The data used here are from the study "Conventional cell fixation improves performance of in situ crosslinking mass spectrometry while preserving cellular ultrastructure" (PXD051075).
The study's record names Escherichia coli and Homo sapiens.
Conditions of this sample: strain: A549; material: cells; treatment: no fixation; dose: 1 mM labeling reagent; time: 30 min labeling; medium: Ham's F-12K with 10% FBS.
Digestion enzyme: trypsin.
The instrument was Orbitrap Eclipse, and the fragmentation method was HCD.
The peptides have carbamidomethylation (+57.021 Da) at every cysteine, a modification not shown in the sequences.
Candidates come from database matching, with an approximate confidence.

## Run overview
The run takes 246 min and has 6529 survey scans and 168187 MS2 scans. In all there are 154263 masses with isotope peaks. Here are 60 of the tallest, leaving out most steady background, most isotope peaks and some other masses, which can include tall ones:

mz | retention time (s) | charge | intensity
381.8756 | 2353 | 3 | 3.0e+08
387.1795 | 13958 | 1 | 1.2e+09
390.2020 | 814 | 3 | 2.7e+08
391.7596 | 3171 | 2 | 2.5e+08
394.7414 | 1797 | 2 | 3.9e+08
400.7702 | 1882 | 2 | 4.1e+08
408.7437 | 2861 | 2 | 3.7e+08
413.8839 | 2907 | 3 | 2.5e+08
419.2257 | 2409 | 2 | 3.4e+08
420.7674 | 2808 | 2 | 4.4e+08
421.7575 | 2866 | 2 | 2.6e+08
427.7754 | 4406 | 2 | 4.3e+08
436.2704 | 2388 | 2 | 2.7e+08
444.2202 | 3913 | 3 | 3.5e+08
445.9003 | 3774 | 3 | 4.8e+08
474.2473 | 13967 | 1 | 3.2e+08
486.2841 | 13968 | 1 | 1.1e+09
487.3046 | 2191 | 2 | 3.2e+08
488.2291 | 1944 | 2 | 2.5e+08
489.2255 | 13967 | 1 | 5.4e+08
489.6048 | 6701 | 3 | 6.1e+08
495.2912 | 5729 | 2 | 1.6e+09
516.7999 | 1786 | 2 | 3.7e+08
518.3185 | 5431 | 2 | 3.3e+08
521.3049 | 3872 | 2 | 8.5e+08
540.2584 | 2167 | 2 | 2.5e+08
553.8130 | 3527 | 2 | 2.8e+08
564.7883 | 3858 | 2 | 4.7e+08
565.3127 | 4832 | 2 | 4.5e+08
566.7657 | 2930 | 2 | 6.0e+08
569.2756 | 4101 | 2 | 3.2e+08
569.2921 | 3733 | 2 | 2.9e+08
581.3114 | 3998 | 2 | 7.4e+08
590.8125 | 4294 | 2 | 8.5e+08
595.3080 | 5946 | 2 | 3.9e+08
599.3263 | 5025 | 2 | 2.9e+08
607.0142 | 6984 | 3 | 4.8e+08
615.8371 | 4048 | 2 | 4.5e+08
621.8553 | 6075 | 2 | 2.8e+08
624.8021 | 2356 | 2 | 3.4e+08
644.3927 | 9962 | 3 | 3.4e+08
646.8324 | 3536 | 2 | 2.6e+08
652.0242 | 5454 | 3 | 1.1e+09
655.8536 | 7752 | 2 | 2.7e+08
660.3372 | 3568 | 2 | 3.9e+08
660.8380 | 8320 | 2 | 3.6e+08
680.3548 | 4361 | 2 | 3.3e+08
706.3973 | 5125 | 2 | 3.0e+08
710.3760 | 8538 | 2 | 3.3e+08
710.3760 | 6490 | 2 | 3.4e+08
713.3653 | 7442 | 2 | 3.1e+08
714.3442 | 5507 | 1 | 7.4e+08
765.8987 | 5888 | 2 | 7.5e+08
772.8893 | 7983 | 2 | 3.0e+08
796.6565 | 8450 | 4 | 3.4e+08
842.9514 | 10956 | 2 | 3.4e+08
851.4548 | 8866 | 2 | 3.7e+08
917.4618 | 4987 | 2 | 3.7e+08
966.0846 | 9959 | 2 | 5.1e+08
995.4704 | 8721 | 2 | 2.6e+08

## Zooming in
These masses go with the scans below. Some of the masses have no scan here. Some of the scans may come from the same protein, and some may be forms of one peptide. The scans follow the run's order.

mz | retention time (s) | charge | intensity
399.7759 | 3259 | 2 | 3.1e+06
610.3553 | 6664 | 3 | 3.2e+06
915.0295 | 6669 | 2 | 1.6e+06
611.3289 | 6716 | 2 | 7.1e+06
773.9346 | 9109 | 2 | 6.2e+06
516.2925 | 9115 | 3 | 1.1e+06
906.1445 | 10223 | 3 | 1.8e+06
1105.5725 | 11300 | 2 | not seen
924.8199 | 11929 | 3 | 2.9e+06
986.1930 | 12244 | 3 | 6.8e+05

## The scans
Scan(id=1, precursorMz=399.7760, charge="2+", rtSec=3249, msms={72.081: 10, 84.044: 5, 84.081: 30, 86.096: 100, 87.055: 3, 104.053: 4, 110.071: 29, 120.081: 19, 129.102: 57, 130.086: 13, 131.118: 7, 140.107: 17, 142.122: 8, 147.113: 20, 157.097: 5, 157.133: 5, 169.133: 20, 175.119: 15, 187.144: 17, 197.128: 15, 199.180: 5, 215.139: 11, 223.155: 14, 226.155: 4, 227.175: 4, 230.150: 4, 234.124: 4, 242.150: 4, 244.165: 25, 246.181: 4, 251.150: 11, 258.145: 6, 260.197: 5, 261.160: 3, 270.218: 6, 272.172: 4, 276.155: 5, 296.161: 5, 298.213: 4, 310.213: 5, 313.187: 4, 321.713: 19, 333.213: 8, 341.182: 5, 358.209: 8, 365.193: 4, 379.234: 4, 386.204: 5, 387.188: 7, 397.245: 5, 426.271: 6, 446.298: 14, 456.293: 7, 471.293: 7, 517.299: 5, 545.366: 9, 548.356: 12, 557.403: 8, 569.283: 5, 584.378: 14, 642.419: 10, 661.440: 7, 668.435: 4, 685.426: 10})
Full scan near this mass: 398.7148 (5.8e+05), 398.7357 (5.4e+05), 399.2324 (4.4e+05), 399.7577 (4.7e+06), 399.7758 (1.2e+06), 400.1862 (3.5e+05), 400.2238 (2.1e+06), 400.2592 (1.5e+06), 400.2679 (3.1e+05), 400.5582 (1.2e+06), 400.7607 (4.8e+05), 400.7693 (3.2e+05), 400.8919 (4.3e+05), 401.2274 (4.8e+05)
Matched peaks: 84.044: Q-NH3 immonium, 84.081: K-NH3 immonium, 86.096: L/I immonium, 129.102: y1-H2O, 130.086: y1-NH3, 147.113: y1, 242.150: b2, 260.197: y2, 296.161: b3-NH3, 298.213: int. LAL, 313.187: b3, 426.271: b4, 557.403: y5
Candidates, best first:
1. QLALIIK [0.80]
2. LAIQLLK [0.15]
More than one peptide fits the precursor and some of the fragments.
Protein: Outer membrane usher protein YraJ (yraJ, P42915, Escherichia coli), if the peptide is right

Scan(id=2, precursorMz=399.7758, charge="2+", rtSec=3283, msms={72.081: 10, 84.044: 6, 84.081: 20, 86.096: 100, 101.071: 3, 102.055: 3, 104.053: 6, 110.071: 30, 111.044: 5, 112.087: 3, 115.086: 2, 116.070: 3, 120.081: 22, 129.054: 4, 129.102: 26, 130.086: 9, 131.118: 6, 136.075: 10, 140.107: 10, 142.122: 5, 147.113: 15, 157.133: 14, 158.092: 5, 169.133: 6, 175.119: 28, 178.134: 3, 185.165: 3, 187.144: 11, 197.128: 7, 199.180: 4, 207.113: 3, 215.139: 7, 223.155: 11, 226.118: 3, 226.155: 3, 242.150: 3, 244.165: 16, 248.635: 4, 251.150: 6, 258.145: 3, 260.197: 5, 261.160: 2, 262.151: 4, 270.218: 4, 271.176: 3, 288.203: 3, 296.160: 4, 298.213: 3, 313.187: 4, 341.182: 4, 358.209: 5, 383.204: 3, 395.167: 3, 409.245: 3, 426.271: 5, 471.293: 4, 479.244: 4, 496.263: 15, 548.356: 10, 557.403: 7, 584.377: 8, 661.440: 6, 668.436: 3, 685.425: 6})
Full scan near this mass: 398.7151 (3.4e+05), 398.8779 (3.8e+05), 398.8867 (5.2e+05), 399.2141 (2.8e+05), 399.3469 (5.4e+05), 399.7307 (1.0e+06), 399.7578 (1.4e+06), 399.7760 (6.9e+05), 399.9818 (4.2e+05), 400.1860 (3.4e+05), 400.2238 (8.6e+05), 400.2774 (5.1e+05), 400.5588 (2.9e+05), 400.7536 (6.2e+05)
Matched peaks: 84.044: Q-NH3 immonium, 84.081: K-NH3 immonium, 86.096: L/I immonium, 101.071: a1, 129.102: y1-H2O, 130.086: y1-NH3, 147.113: y1, 242.150: b2, 260.197: y2, 296.160: b3-NH3, 298.213: int. LAL, 313.187: b3, 409.245: b4-NH3, 426.271: b4, 557.403: y5
Candidates, best first:
1. QLALIIK [0.80]
2. LAIQLLK [0.10]
More than one peptide fits the precursor and some of the fragments.
Protein: Outer membrane usher protein YraJ (yraJ, P42915, Escherichia coli), if the peptide is right

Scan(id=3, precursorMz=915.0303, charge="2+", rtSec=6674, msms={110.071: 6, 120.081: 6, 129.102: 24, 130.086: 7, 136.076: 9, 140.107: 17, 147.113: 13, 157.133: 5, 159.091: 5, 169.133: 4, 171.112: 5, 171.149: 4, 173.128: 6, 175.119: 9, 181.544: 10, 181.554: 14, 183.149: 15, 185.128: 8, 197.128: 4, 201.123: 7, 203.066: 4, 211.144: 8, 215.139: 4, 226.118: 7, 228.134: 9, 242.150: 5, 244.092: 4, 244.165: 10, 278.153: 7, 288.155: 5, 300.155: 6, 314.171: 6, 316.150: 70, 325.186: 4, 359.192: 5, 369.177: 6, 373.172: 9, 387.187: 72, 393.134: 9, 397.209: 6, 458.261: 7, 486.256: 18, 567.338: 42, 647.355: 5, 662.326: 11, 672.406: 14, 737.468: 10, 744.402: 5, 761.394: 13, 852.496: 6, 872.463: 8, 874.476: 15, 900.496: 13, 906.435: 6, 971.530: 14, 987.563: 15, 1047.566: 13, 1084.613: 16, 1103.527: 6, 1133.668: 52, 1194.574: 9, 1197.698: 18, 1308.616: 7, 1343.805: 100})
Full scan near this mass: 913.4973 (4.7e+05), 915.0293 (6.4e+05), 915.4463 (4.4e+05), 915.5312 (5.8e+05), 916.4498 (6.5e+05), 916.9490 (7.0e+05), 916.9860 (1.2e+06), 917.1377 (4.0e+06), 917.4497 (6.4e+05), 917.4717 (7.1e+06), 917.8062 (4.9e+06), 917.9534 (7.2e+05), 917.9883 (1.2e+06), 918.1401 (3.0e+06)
Matched peaks: 110.071: H immonium, 129.102: y1-H2O, 130.086: y1-NH3, 147.113: y1, 157.133: int. IA-CO, 169.133: int. VP-CO, 171.112: int. AV, 183.149: int. PI-CO, 185.128: int. IA, 197.128: int. VP, 203.066: b2, 211.144: int. PI, 228.134: int. QV, 288.155: a3, 300.155: int. K(+56.03)D, 316.150: b3, 359.192: a4, 369.177: b4-H2O, 387.187: b4, 397.209: int. PK(+56.03)D, 458.261: a5, 486.256: b5, 567.338: y9(2+), 662.326: int. PK(+56.03)DHQ, 672.406: y11(2+), 737.468: y6, 744.402: int. PIPK(+56.03)DH, 761.394: int. PK(+56.03)DHQV, 852.496: y7, 1133.668: y9, 1343.805: y11
Candidates, best first:
1. SDIAVPIPK(+56.03)DHQVLIK [0.90]
Protein: Quinone oxidoreductase (CRYZ, Q08257)

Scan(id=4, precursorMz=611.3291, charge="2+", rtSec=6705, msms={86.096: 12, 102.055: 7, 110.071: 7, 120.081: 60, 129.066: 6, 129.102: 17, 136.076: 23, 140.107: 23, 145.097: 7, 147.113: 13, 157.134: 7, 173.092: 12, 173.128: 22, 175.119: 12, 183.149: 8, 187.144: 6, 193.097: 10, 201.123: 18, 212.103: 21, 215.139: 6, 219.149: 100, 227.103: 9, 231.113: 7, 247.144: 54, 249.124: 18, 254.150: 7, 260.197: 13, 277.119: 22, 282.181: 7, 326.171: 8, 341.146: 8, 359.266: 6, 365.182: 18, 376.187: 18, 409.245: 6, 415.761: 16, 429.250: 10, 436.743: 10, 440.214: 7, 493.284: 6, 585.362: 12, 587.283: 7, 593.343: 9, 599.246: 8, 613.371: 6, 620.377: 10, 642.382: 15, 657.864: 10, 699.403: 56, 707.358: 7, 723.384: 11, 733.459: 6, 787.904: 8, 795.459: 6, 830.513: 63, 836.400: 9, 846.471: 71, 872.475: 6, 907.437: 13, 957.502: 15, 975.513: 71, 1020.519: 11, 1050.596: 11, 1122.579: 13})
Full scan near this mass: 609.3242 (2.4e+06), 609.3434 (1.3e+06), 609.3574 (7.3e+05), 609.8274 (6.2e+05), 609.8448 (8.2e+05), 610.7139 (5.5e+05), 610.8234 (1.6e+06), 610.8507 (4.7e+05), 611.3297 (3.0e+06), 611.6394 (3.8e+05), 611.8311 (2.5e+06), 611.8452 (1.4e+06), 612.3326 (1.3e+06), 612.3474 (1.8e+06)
Matched peaks: 86.096: L/I immonium, 102.055: E immonium, 120.081: F immonium, 129.102: y1-H2O, 147.113: y1, 212.103: int. GGP, 219.149: a2, 227.103: int. PE, 247.144: b2, 249.124: int. FE-CO, 260.197: y2, 277.119: int. FE, 326.171: int. PEV, 341.146: int. GGPE, 359.266: y3, 376.187: b3, 585.362: y5, 642.382: y6, 699.403: y7, 846.471: y8, 957.502: y9-H2O, 975.513: y9, 1122.579: y10
Candidates, best first:
1. VFEFGGPEVLK [0.99]
Protein: Quinone oxidoreductase (CRYZ, Q08257)
Probable second peptide in the scan: ATGYPLAFIAAK [z=2] - 173.092: b2, 620.377: y6, 733.459: y7, 830.513: y8, 1050.596: y10

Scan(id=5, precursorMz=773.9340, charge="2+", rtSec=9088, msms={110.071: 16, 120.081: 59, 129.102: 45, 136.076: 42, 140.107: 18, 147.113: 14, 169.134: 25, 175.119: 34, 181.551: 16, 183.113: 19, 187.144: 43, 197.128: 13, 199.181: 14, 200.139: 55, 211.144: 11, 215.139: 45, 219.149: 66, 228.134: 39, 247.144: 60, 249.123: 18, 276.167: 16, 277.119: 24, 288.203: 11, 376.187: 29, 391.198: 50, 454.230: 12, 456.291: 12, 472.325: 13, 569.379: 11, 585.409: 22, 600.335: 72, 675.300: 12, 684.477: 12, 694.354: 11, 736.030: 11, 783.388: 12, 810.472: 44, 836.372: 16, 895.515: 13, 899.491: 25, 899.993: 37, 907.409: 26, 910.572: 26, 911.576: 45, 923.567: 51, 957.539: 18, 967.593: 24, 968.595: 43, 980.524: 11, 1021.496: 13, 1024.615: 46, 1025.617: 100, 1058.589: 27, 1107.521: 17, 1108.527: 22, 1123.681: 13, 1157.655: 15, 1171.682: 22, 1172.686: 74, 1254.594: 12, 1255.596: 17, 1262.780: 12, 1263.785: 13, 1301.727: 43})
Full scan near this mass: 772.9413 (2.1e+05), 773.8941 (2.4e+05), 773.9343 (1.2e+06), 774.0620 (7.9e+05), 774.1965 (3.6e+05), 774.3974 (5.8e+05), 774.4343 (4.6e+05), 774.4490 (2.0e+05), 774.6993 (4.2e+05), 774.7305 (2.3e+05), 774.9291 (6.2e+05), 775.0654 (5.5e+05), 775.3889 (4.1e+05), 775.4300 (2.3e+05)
Compared with scan 4, this peptide measures about 325.21 Da heavier. The peaks in common include that scan's b2 and b3. Moved by the same mass: scan 4's y1 to 472.325 (y3 here), y2 to 585.409 (y4 here), y3 to 684.477 (y5 here), y5 to 910.572 (y7 here), y6 to 967.593 (y8 here).
Matched peaks: 120.081: F immonium, 175.119: y1, 219.149: a2, 247.144: b2, 288.203: y2, 376.187: b3, 472.325: y3, 585.409: y4, 684.477: y5, 910.572: y7, 967.593: y8, 1024.615: y9, 1171.682: y10
Candidates, best first:
1. VFEFGGPEVLK(+56.03)LR [0.90]
Protein: Quinone oxidoreductase (CRYZ, Q08257)

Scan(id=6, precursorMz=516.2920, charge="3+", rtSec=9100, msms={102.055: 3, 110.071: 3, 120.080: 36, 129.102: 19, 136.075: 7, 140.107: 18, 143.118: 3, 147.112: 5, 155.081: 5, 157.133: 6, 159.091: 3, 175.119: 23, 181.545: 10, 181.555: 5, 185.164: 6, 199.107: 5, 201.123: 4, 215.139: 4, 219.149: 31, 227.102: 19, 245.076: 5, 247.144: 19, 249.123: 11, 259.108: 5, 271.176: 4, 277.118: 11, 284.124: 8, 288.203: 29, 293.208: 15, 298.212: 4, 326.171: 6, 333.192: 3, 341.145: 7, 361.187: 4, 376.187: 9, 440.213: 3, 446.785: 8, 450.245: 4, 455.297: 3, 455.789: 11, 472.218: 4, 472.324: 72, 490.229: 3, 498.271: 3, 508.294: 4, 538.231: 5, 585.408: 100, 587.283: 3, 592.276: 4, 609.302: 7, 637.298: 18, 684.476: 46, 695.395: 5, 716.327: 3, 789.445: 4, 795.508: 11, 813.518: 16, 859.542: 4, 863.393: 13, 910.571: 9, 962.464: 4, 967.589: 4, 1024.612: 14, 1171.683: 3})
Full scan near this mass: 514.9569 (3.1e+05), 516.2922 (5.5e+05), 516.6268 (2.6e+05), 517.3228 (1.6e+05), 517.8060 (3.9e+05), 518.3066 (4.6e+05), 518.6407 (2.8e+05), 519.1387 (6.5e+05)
The same neutral mass as scan 5, at another charge and at about the same time. The peaks in common include that scan's y2, y3, y4, y5, y7, y8, y9 and y10.
Matched peaks: 102.055: E immonium, 120.080: F immonium, 155.081: int. GP, 175.119: y1, 199.107: int. PE-CO, 219.149: a2, 227.102: int. PE, 247.144: b2, 249.123: int. FE-CO, 259.108: int. FE-H2O, 271.176: y2-NH3, 277.118: int. FE, 284.124: int. GPE, 288.203: y2, 293.208: y4(2+), 298.212: int. LK(+56.03), 326.171: int. PEV, 341.145: int. GGPE, 376.187: b3, 446.785: y7-H2O(2+), 455.297: y3-NH3, 455.789: y7(2+), 472.324: y3, 585.408: y4, 609.302: a6, 637.298: b6, 684.476: y5, 795.508: y6-H2O, 813.518: y6, 863.393: b8, 910.571: y7, 962.464: b9, 967.589: y8, 1024.612: y9, 1171.683: y10
Candidates, best first:
1. VFEFGGPEVLK(+56.03)LR [0.90]
Protein: Quinone oxidoreductase (CRYZ, Q08257)

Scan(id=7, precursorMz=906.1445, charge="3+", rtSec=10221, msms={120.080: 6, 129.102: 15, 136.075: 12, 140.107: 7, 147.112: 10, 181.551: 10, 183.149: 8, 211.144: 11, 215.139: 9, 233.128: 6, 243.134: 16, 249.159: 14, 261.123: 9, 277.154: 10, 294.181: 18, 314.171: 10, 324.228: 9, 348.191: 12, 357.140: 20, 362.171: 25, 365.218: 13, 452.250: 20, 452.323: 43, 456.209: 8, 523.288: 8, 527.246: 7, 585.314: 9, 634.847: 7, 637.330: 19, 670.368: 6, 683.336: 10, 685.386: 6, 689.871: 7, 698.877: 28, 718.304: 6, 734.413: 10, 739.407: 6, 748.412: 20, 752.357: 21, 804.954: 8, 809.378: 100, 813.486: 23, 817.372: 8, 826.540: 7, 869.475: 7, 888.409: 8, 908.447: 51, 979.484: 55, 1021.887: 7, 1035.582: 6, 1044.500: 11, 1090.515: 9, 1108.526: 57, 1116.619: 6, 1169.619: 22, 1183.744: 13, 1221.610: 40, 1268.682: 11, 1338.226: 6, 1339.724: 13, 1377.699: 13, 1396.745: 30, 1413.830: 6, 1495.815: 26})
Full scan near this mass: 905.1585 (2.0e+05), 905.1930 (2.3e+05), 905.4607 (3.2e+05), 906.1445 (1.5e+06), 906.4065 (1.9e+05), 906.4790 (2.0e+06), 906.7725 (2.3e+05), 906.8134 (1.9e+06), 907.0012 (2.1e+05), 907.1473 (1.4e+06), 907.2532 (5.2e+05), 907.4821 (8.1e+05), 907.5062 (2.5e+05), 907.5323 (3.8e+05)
Matched peaks: 120.080: F immonium, 129.102: y1-H2O, 136.075: Y immonium, 147.112: y1, 183.149: int. PL-CO, 211.144: int. PL, 215.139: int. IE-CO, 233.128: int. PY-CO, 243.134: int. IE, 261.123: int. PY, 277.154: y2-NH3, 294.181: y2, 314.171: int. IEA, 324.228: int. PLL, 348.191: y3-NH3, 357.140: int. PGSD, 362.171: int. PYT, 365.218: y3, 452.250: y4, 452.323: b4, 456.209: int. PGSDV, 523.288: y5, 527.246: int. PGSDVA, 585.314: b11(2+), 634.847: b12(2+), 637.330: y6, 670.368: b13(2+), 689.871: b14-H2O(2+), 698.877: b14(2+), 739.407: b15-H2O(2+), 748.412: b15(2+), 752.357: y7, 804.954: b16(2+), 809.378: y8, 813.486: b7, 869.475: b17(2+), 908.447: y9, 979.484: y10, 1090.515: y11-H2O, 1108.526: y11, 1169.619: b11, 1221.610: y12, 1268.682: b12, 1339.724: b13, 1377.699: y14, 1396.745: b14, 1495.815: b15
Candidates, best first:
1. KPLLPYTPGSDVAGVIEAVGDNASAFK [0.99]
Protein: Quinone oxidoreductase (CRYZ, Q08257)

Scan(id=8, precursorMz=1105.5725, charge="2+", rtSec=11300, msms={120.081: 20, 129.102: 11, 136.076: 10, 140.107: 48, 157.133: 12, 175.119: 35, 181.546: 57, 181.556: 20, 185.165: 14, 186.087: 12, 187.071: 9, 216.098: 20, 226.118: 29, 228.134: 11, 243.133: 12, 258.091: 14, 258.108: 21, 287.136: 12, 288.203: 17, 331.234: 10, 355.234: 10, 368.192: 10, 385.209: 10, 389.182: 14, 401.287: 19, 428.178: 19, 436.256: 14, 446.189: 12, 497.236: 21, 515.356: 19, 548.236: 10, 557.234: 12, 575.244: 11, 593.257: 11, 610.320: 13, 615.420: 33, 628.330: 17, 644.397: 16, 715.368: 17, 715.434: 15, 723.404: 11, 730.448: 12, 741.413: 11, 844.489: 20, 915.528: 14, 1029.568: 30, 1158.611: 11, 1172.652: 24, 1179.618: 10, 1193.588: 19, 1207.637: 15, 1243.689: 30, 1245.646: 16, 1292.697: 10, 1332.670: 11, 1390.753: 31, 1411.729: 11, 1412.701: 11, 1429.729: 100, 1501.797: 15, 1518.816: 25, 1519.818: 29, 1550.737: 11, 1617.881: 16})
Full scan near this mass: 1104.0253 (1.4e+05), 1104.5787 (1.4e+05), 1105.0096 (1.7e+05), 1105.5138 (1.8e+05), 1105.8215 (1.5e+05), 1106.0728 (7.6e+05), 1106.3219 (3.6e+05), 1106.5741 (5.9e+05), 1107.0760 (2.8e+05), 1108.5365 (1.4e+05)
Matched peaks: 120.081: F immonium, 129.102: y1-H2O, 258.108: int. GEA, 287.136: int. ASQ, 331.234: y3, 385.209: int. AEK(+56.03), 428.178: b5-H2O, 446.189: b5, 515.356: y4, 575.244: b6-H2O, 593.257: b6, 644.397: y5, 715.434: y6, 1172.652: y10, 1243.689: y11, 1390.753: y12, 1501.797: y13-NH3, 1518.816: y13, 1519.818: y13+i, 1617.881: y14
Candidates, best first:
1. STGEAFVQFASQEIAEK(+56.03)ALK [0.90]
Protein: Heterogeneous nuclear ribonucleoprotein H (HNRNPH1, P31943) (or a close relative)

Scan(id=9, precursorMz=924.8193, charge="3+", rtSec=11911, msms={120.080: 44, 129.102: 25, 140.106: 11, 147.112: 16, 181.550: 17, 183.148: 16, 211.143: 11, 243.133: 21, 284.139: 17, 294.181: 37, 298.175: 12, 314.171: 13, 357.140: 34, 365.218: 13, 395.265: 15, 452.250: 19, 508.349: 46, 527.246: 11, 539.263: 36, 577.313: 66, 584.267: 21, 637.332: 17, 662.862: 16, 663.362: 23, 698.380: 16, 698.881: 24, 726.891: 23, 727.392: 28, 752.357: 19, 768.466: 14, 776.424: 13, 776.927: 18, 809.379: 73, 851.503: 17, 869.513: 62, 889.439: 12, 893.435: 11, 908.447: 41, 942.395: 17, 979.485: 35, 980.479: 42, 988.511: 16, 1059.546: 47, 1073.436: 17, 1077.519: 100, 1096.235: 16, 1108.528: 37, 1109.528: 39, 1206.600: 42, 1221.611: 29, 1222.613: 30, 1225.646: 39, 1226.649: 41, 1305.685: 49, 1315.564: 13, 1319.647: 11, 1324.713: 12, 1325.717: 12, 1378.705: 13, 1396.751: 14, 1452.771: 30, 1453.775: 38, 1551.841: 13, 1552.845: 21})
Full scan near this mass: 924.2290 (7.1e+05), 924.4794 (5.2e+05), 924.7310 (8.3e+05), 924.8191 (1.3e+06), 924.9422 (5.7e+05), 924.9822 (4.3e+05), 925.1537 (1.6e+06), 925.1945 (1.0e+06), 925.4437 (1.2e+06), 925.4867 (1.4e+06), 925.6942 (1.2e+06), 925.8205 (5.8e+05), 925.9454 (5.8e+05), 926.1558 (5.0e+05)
Matched peaks: 120.080: F immonium, 129.102: y1-H2O, 147.112: y1, 183.148: int. PL-CO, 211.143: int. PL, 243.133: int. IE, 294.181: y2, 314.171: int. IEA, 357.140: int. PGSD, 365.218: y3, 395.265: b3, 452.250: y4, 508.349: b4, 527.246: int. PGSDVA, 637.332: y6, 662.862: b12(2+), 663.362: b12(2+)+i, 698.380: b13(2+), 698.881: b13(2+)+i, 726.891: b14(2+), 727.392: b14(2+)+i, 752.357: y7, 768.466: b6, 776.424: b15(2+), 776.927: b15(2+)+i, 809.379: y8, 851.503: b7-H2O, 869.513: b7, 908.447: y9, 979.485: y10, 1108.528: y11, 1109.528: y11+i, 1221.611: y12, 1222.613: y12+i, 1225.646: b11, 1226.649: b11+i, 1324.713: b12, 1325.717: b12+i, 1452.771: b14, 1453.775: b14+i, 1551.841: b15, 1552.845: b15+i
Candidates, best first:
1. (+56.03)-KPLLPYTPGSDVAGVIEAVGDNASAFK [0.40]
2. K(+56.03)PLLPYTPGSDVAGVIEAVGDNASAFK [0.15]
Positional isomers that this scan does not fully resolve.
Protein: Quinone oxidoreductase (CRYZ, Q08257), if the peptide is right

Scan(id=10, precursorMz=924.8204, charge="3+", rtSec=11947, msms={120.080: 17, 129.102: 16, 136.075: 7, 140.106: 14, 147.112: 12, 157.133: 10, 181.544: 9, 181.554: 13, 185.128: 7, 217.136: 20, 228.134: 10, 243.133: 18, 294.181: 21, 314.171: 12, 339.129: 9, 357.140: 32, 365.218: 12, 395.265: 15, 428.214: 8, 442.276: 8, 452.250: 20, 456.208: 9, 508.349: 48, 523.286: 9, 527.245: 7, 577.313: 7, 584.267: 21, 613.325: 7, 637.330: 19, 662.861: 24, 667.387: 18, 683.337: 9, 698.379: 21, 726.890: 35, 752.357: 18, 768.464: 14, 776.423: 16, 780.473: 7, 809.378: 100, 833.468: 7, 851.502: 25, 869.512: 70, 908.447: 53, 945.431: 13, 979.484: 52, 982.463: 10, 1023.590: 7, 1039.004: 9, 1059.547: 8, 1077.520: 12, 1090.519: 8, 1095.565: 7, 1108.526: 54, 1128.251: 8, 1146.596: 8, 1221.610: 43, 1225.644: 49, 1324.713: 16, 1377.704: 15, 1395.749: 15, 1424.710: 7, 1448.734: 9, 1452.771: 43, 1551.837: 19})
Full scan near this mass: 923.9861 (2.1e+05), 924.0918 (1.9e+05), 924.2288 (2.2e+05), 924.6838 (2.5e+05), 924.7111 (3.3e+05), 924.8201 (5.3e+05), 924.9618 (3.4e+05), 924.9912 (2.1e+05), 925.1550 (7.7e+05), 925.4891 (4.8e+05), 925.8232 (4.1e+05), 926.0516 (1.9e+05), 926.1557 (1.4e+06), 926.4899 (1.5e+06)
Against scan 7, the neutral mass is about 56.03 Da heavier. The peaks in common include that scan's y6, y7, y8, y9, y10, y11, y12 and y14. Shifted by that mass, divided by the ion's charge: scan 7's b4 to 508.349, b7 to 869.512, b11 to 1225.644, b11(2+) to 613.325, b12 to 1324.713.
Matched peaks: 120.080: F immonium, 129.102: y1-H2O, 136.075: Y immonium, 147.112: y1, 157.133: a1, 185.128: b1, 228.134: int. VAG, 243.133: int. IE, 294.181: y2, 314.171: int. IEA, 357.140: int. PGSD, 365.218: y3, 395.265: b3, 452.250: y4, 456.208: int. PGSDV, 508.349: b4, 523.286: y5, 527.245: int. PGSDVA, 613.325: b11(2+), 637.330: y6, 662.861: b12(2+), 698.379: b13(2+), 726.890: b14(2+), 752.357: y7, 768.464: b6, 776.423: b15(2+), 809.378: y8, 851.502: b7-H2O, 869.512: b7, 908.447: y9, 979.484: y10, 1023.590: b9, 1090.519: y11-H2O, 1108.526: y11, 1221.610: y12, 1225.644: b11, 1324.713: b12, 1377.704: y14, 1395.749: b13, 1448.734: y15, 1452.771: b14, 1551.837: b15
Candidates, best first:
1. (+56.03)-KPLLPYTPGSDVAGVIEAVGDNASAFK [0.70]
Protein: Quinone oxidoreductase (CRYZ, Q08257), if the peptide is right

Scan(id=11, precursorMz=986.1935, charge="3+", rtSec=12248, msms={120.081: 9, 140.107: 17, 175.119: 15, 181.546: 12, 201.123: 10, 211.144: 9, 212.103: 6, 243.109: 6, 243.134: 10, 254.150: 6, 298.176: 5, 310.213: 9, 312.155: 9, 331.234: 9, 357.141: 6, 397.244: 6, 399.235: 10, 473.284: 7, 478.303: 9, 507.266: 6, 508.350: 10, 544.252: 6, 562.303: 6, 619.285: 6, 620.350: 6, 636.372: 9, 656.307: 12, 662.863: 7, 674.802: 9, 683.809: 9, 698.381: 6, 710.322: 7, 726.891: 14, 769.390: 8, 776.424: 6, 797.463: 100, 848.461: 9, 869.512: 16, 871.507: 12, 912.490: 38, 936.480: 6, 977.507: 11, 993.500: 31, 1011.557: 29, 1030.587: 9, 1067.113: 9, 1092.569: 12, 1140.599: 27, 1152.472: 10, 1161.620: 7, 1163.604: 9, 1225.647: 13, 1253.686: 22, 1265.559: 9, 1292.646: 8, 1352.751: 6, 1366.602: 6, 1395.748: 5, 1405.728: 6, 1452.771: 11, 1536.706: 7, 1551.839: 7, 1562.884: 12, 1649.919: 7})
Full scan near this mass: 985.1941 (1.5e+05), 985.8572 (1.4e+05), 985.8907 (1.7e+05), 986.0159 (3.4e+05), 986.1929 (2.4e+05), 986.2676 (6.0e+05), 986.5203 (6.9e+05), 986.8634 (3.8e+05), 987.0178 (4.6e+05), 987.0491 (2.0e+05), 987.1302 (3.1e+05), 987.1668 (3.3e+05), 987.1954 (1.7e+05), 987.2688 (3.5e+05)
Matched peaks: 120.081: F immonium, 331.234: y2, 357.141: int. PGSD, 478.303: y3, 508.350: b4, 636.372: y5, 662.863: b12(2+), 698.381: b13(2+), 726.891: b14(2+), 776.424: b15(2+), 869.512: b7, 936.480: y8, 993.500: y9, 1092.569: y10, 1163.604: y11, 1225.647: b11, 1292.646: y12, 1395.748: b13, 1405.728: y13, 1452.771: b14, 1551.839: b15
Candidates, best first:
1. K(+56.03)PLLPYTPGSDVAGVIEAVGDNASAFK(+56.03)K [0.35]
2. (+56.03)-KPLLPYTPGSDVAGVIEAVGDNASAFK(+56.03)K [0.30]
Positional isomers that this scan does not fully resolve.
Protein: Quinone oxidoreductase (CRYZ, Q08257), if the peptide is right

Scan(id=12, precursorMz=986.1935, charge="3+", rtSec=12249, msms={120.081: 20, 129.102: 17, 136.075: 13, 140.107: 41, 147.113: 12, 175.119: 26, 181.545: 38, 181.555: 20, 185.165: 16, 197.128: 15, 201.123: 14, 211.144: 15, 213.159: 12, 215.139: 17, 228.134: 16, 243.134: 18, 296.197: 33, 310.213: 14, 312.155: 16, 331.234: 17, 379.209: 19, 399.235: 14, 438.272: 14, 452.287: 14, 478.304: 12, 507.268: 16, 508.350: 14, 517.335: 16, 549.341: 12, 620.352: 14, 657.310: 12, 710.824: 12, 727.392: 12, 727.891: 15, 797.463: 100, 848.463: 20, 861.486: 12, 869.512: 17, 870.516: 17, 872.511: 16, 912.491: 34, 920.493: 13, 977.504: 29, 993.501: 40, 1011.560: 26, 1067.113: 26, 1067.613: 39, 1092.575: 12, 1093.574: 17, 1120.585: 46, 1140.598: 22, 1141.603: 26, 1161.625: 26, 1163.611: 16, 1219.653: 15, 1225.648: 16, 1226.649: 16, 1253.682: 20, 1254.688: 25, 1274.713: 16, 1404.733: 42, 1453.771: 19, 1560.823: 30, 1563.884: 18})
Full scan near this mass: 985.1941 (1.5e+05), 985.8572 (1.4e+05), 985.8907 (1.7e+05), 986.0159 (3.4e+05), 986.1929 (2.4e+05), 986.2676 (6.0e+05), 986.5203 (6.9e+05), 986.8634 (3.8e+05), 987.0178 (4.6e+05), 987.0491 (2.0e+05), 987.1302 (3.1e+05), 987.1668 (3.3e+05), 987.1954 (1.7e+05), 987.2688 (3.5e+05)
Matched peaks: 120.081: F immonium, 129.102: y1-H2O, 136.075: Y immonium, 147.113: y1, 331.234: y2, 478.304: y3, 508.350: b4, 549.341: y4, 869.512: b7, 870.516: b7+i, 993.501: y9, 1092.575: y10, 1163.611: y11, 1225.648: b11, 1226.649: b11+i
Candidates, best first:
1. K(+56.03)PLLPYTPGSDVAGVIEAVGDNASAFK(+56.03)K [0.35]
2. K(+56.03)PLLPYTPGSDVAGVIEAVGDNASAFKK(+56.03) [0.05]
Positional isomers that this scan does not fully resolve.
Protein: Quinone oxidoreductase (CRYZ, Q08257), if the peptide is right

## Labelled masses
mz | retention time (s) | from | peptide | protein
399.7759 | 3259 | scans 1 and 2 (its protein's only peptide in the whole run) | QLALIIK (uncertain) | yraJ, if the peptide is right (rests on one peptide)
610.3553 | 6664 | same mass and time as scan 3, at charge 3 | SDIAVPIPK(+56.03)DHQVLIK | CRYZ
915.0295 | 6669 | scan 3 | SDIAVPIPK(+56.03)DHQVLIK | CRYZ
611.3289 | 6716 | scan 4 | VFEFGGPEVLK | CRYZ
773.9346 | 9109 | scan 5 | VFEFGGPEVLK(+56.03)LR | CRYZ
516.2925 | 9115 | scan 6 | VFEFGGPEVLK(+56.03)LR | CRYZ
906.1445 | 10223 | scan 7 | KPLLPYTPGSDVAGVIEAVGDNASAFK | CRYZ
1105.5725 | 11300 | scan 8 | STGEAFVQFASQEIAEK(+56.03)ALK | HNRNPH1 (or a close relative)
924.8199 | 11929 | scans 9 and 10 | (+56.03)-KPLLPYTPGSDVAGVIEAVGDNASAFK (uncertain) | CRYZ, if the peptide is right
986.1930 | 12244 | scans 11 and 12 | K(+56.03)PLLPYTPGSDVAGVIEAVGDNASAFK(+56.03)K (only a guess) | CRYZ, if the peptide is right

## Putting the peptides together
- Scans 3, 4, 5, 6 and 7: 4 peptides of Quinone oxidoreductase (CRYZ, Q08257). These scans cover residues 13-41 and 62-88 of its 329 residues. Scans 9, 10, 11 and 12 may belong here too.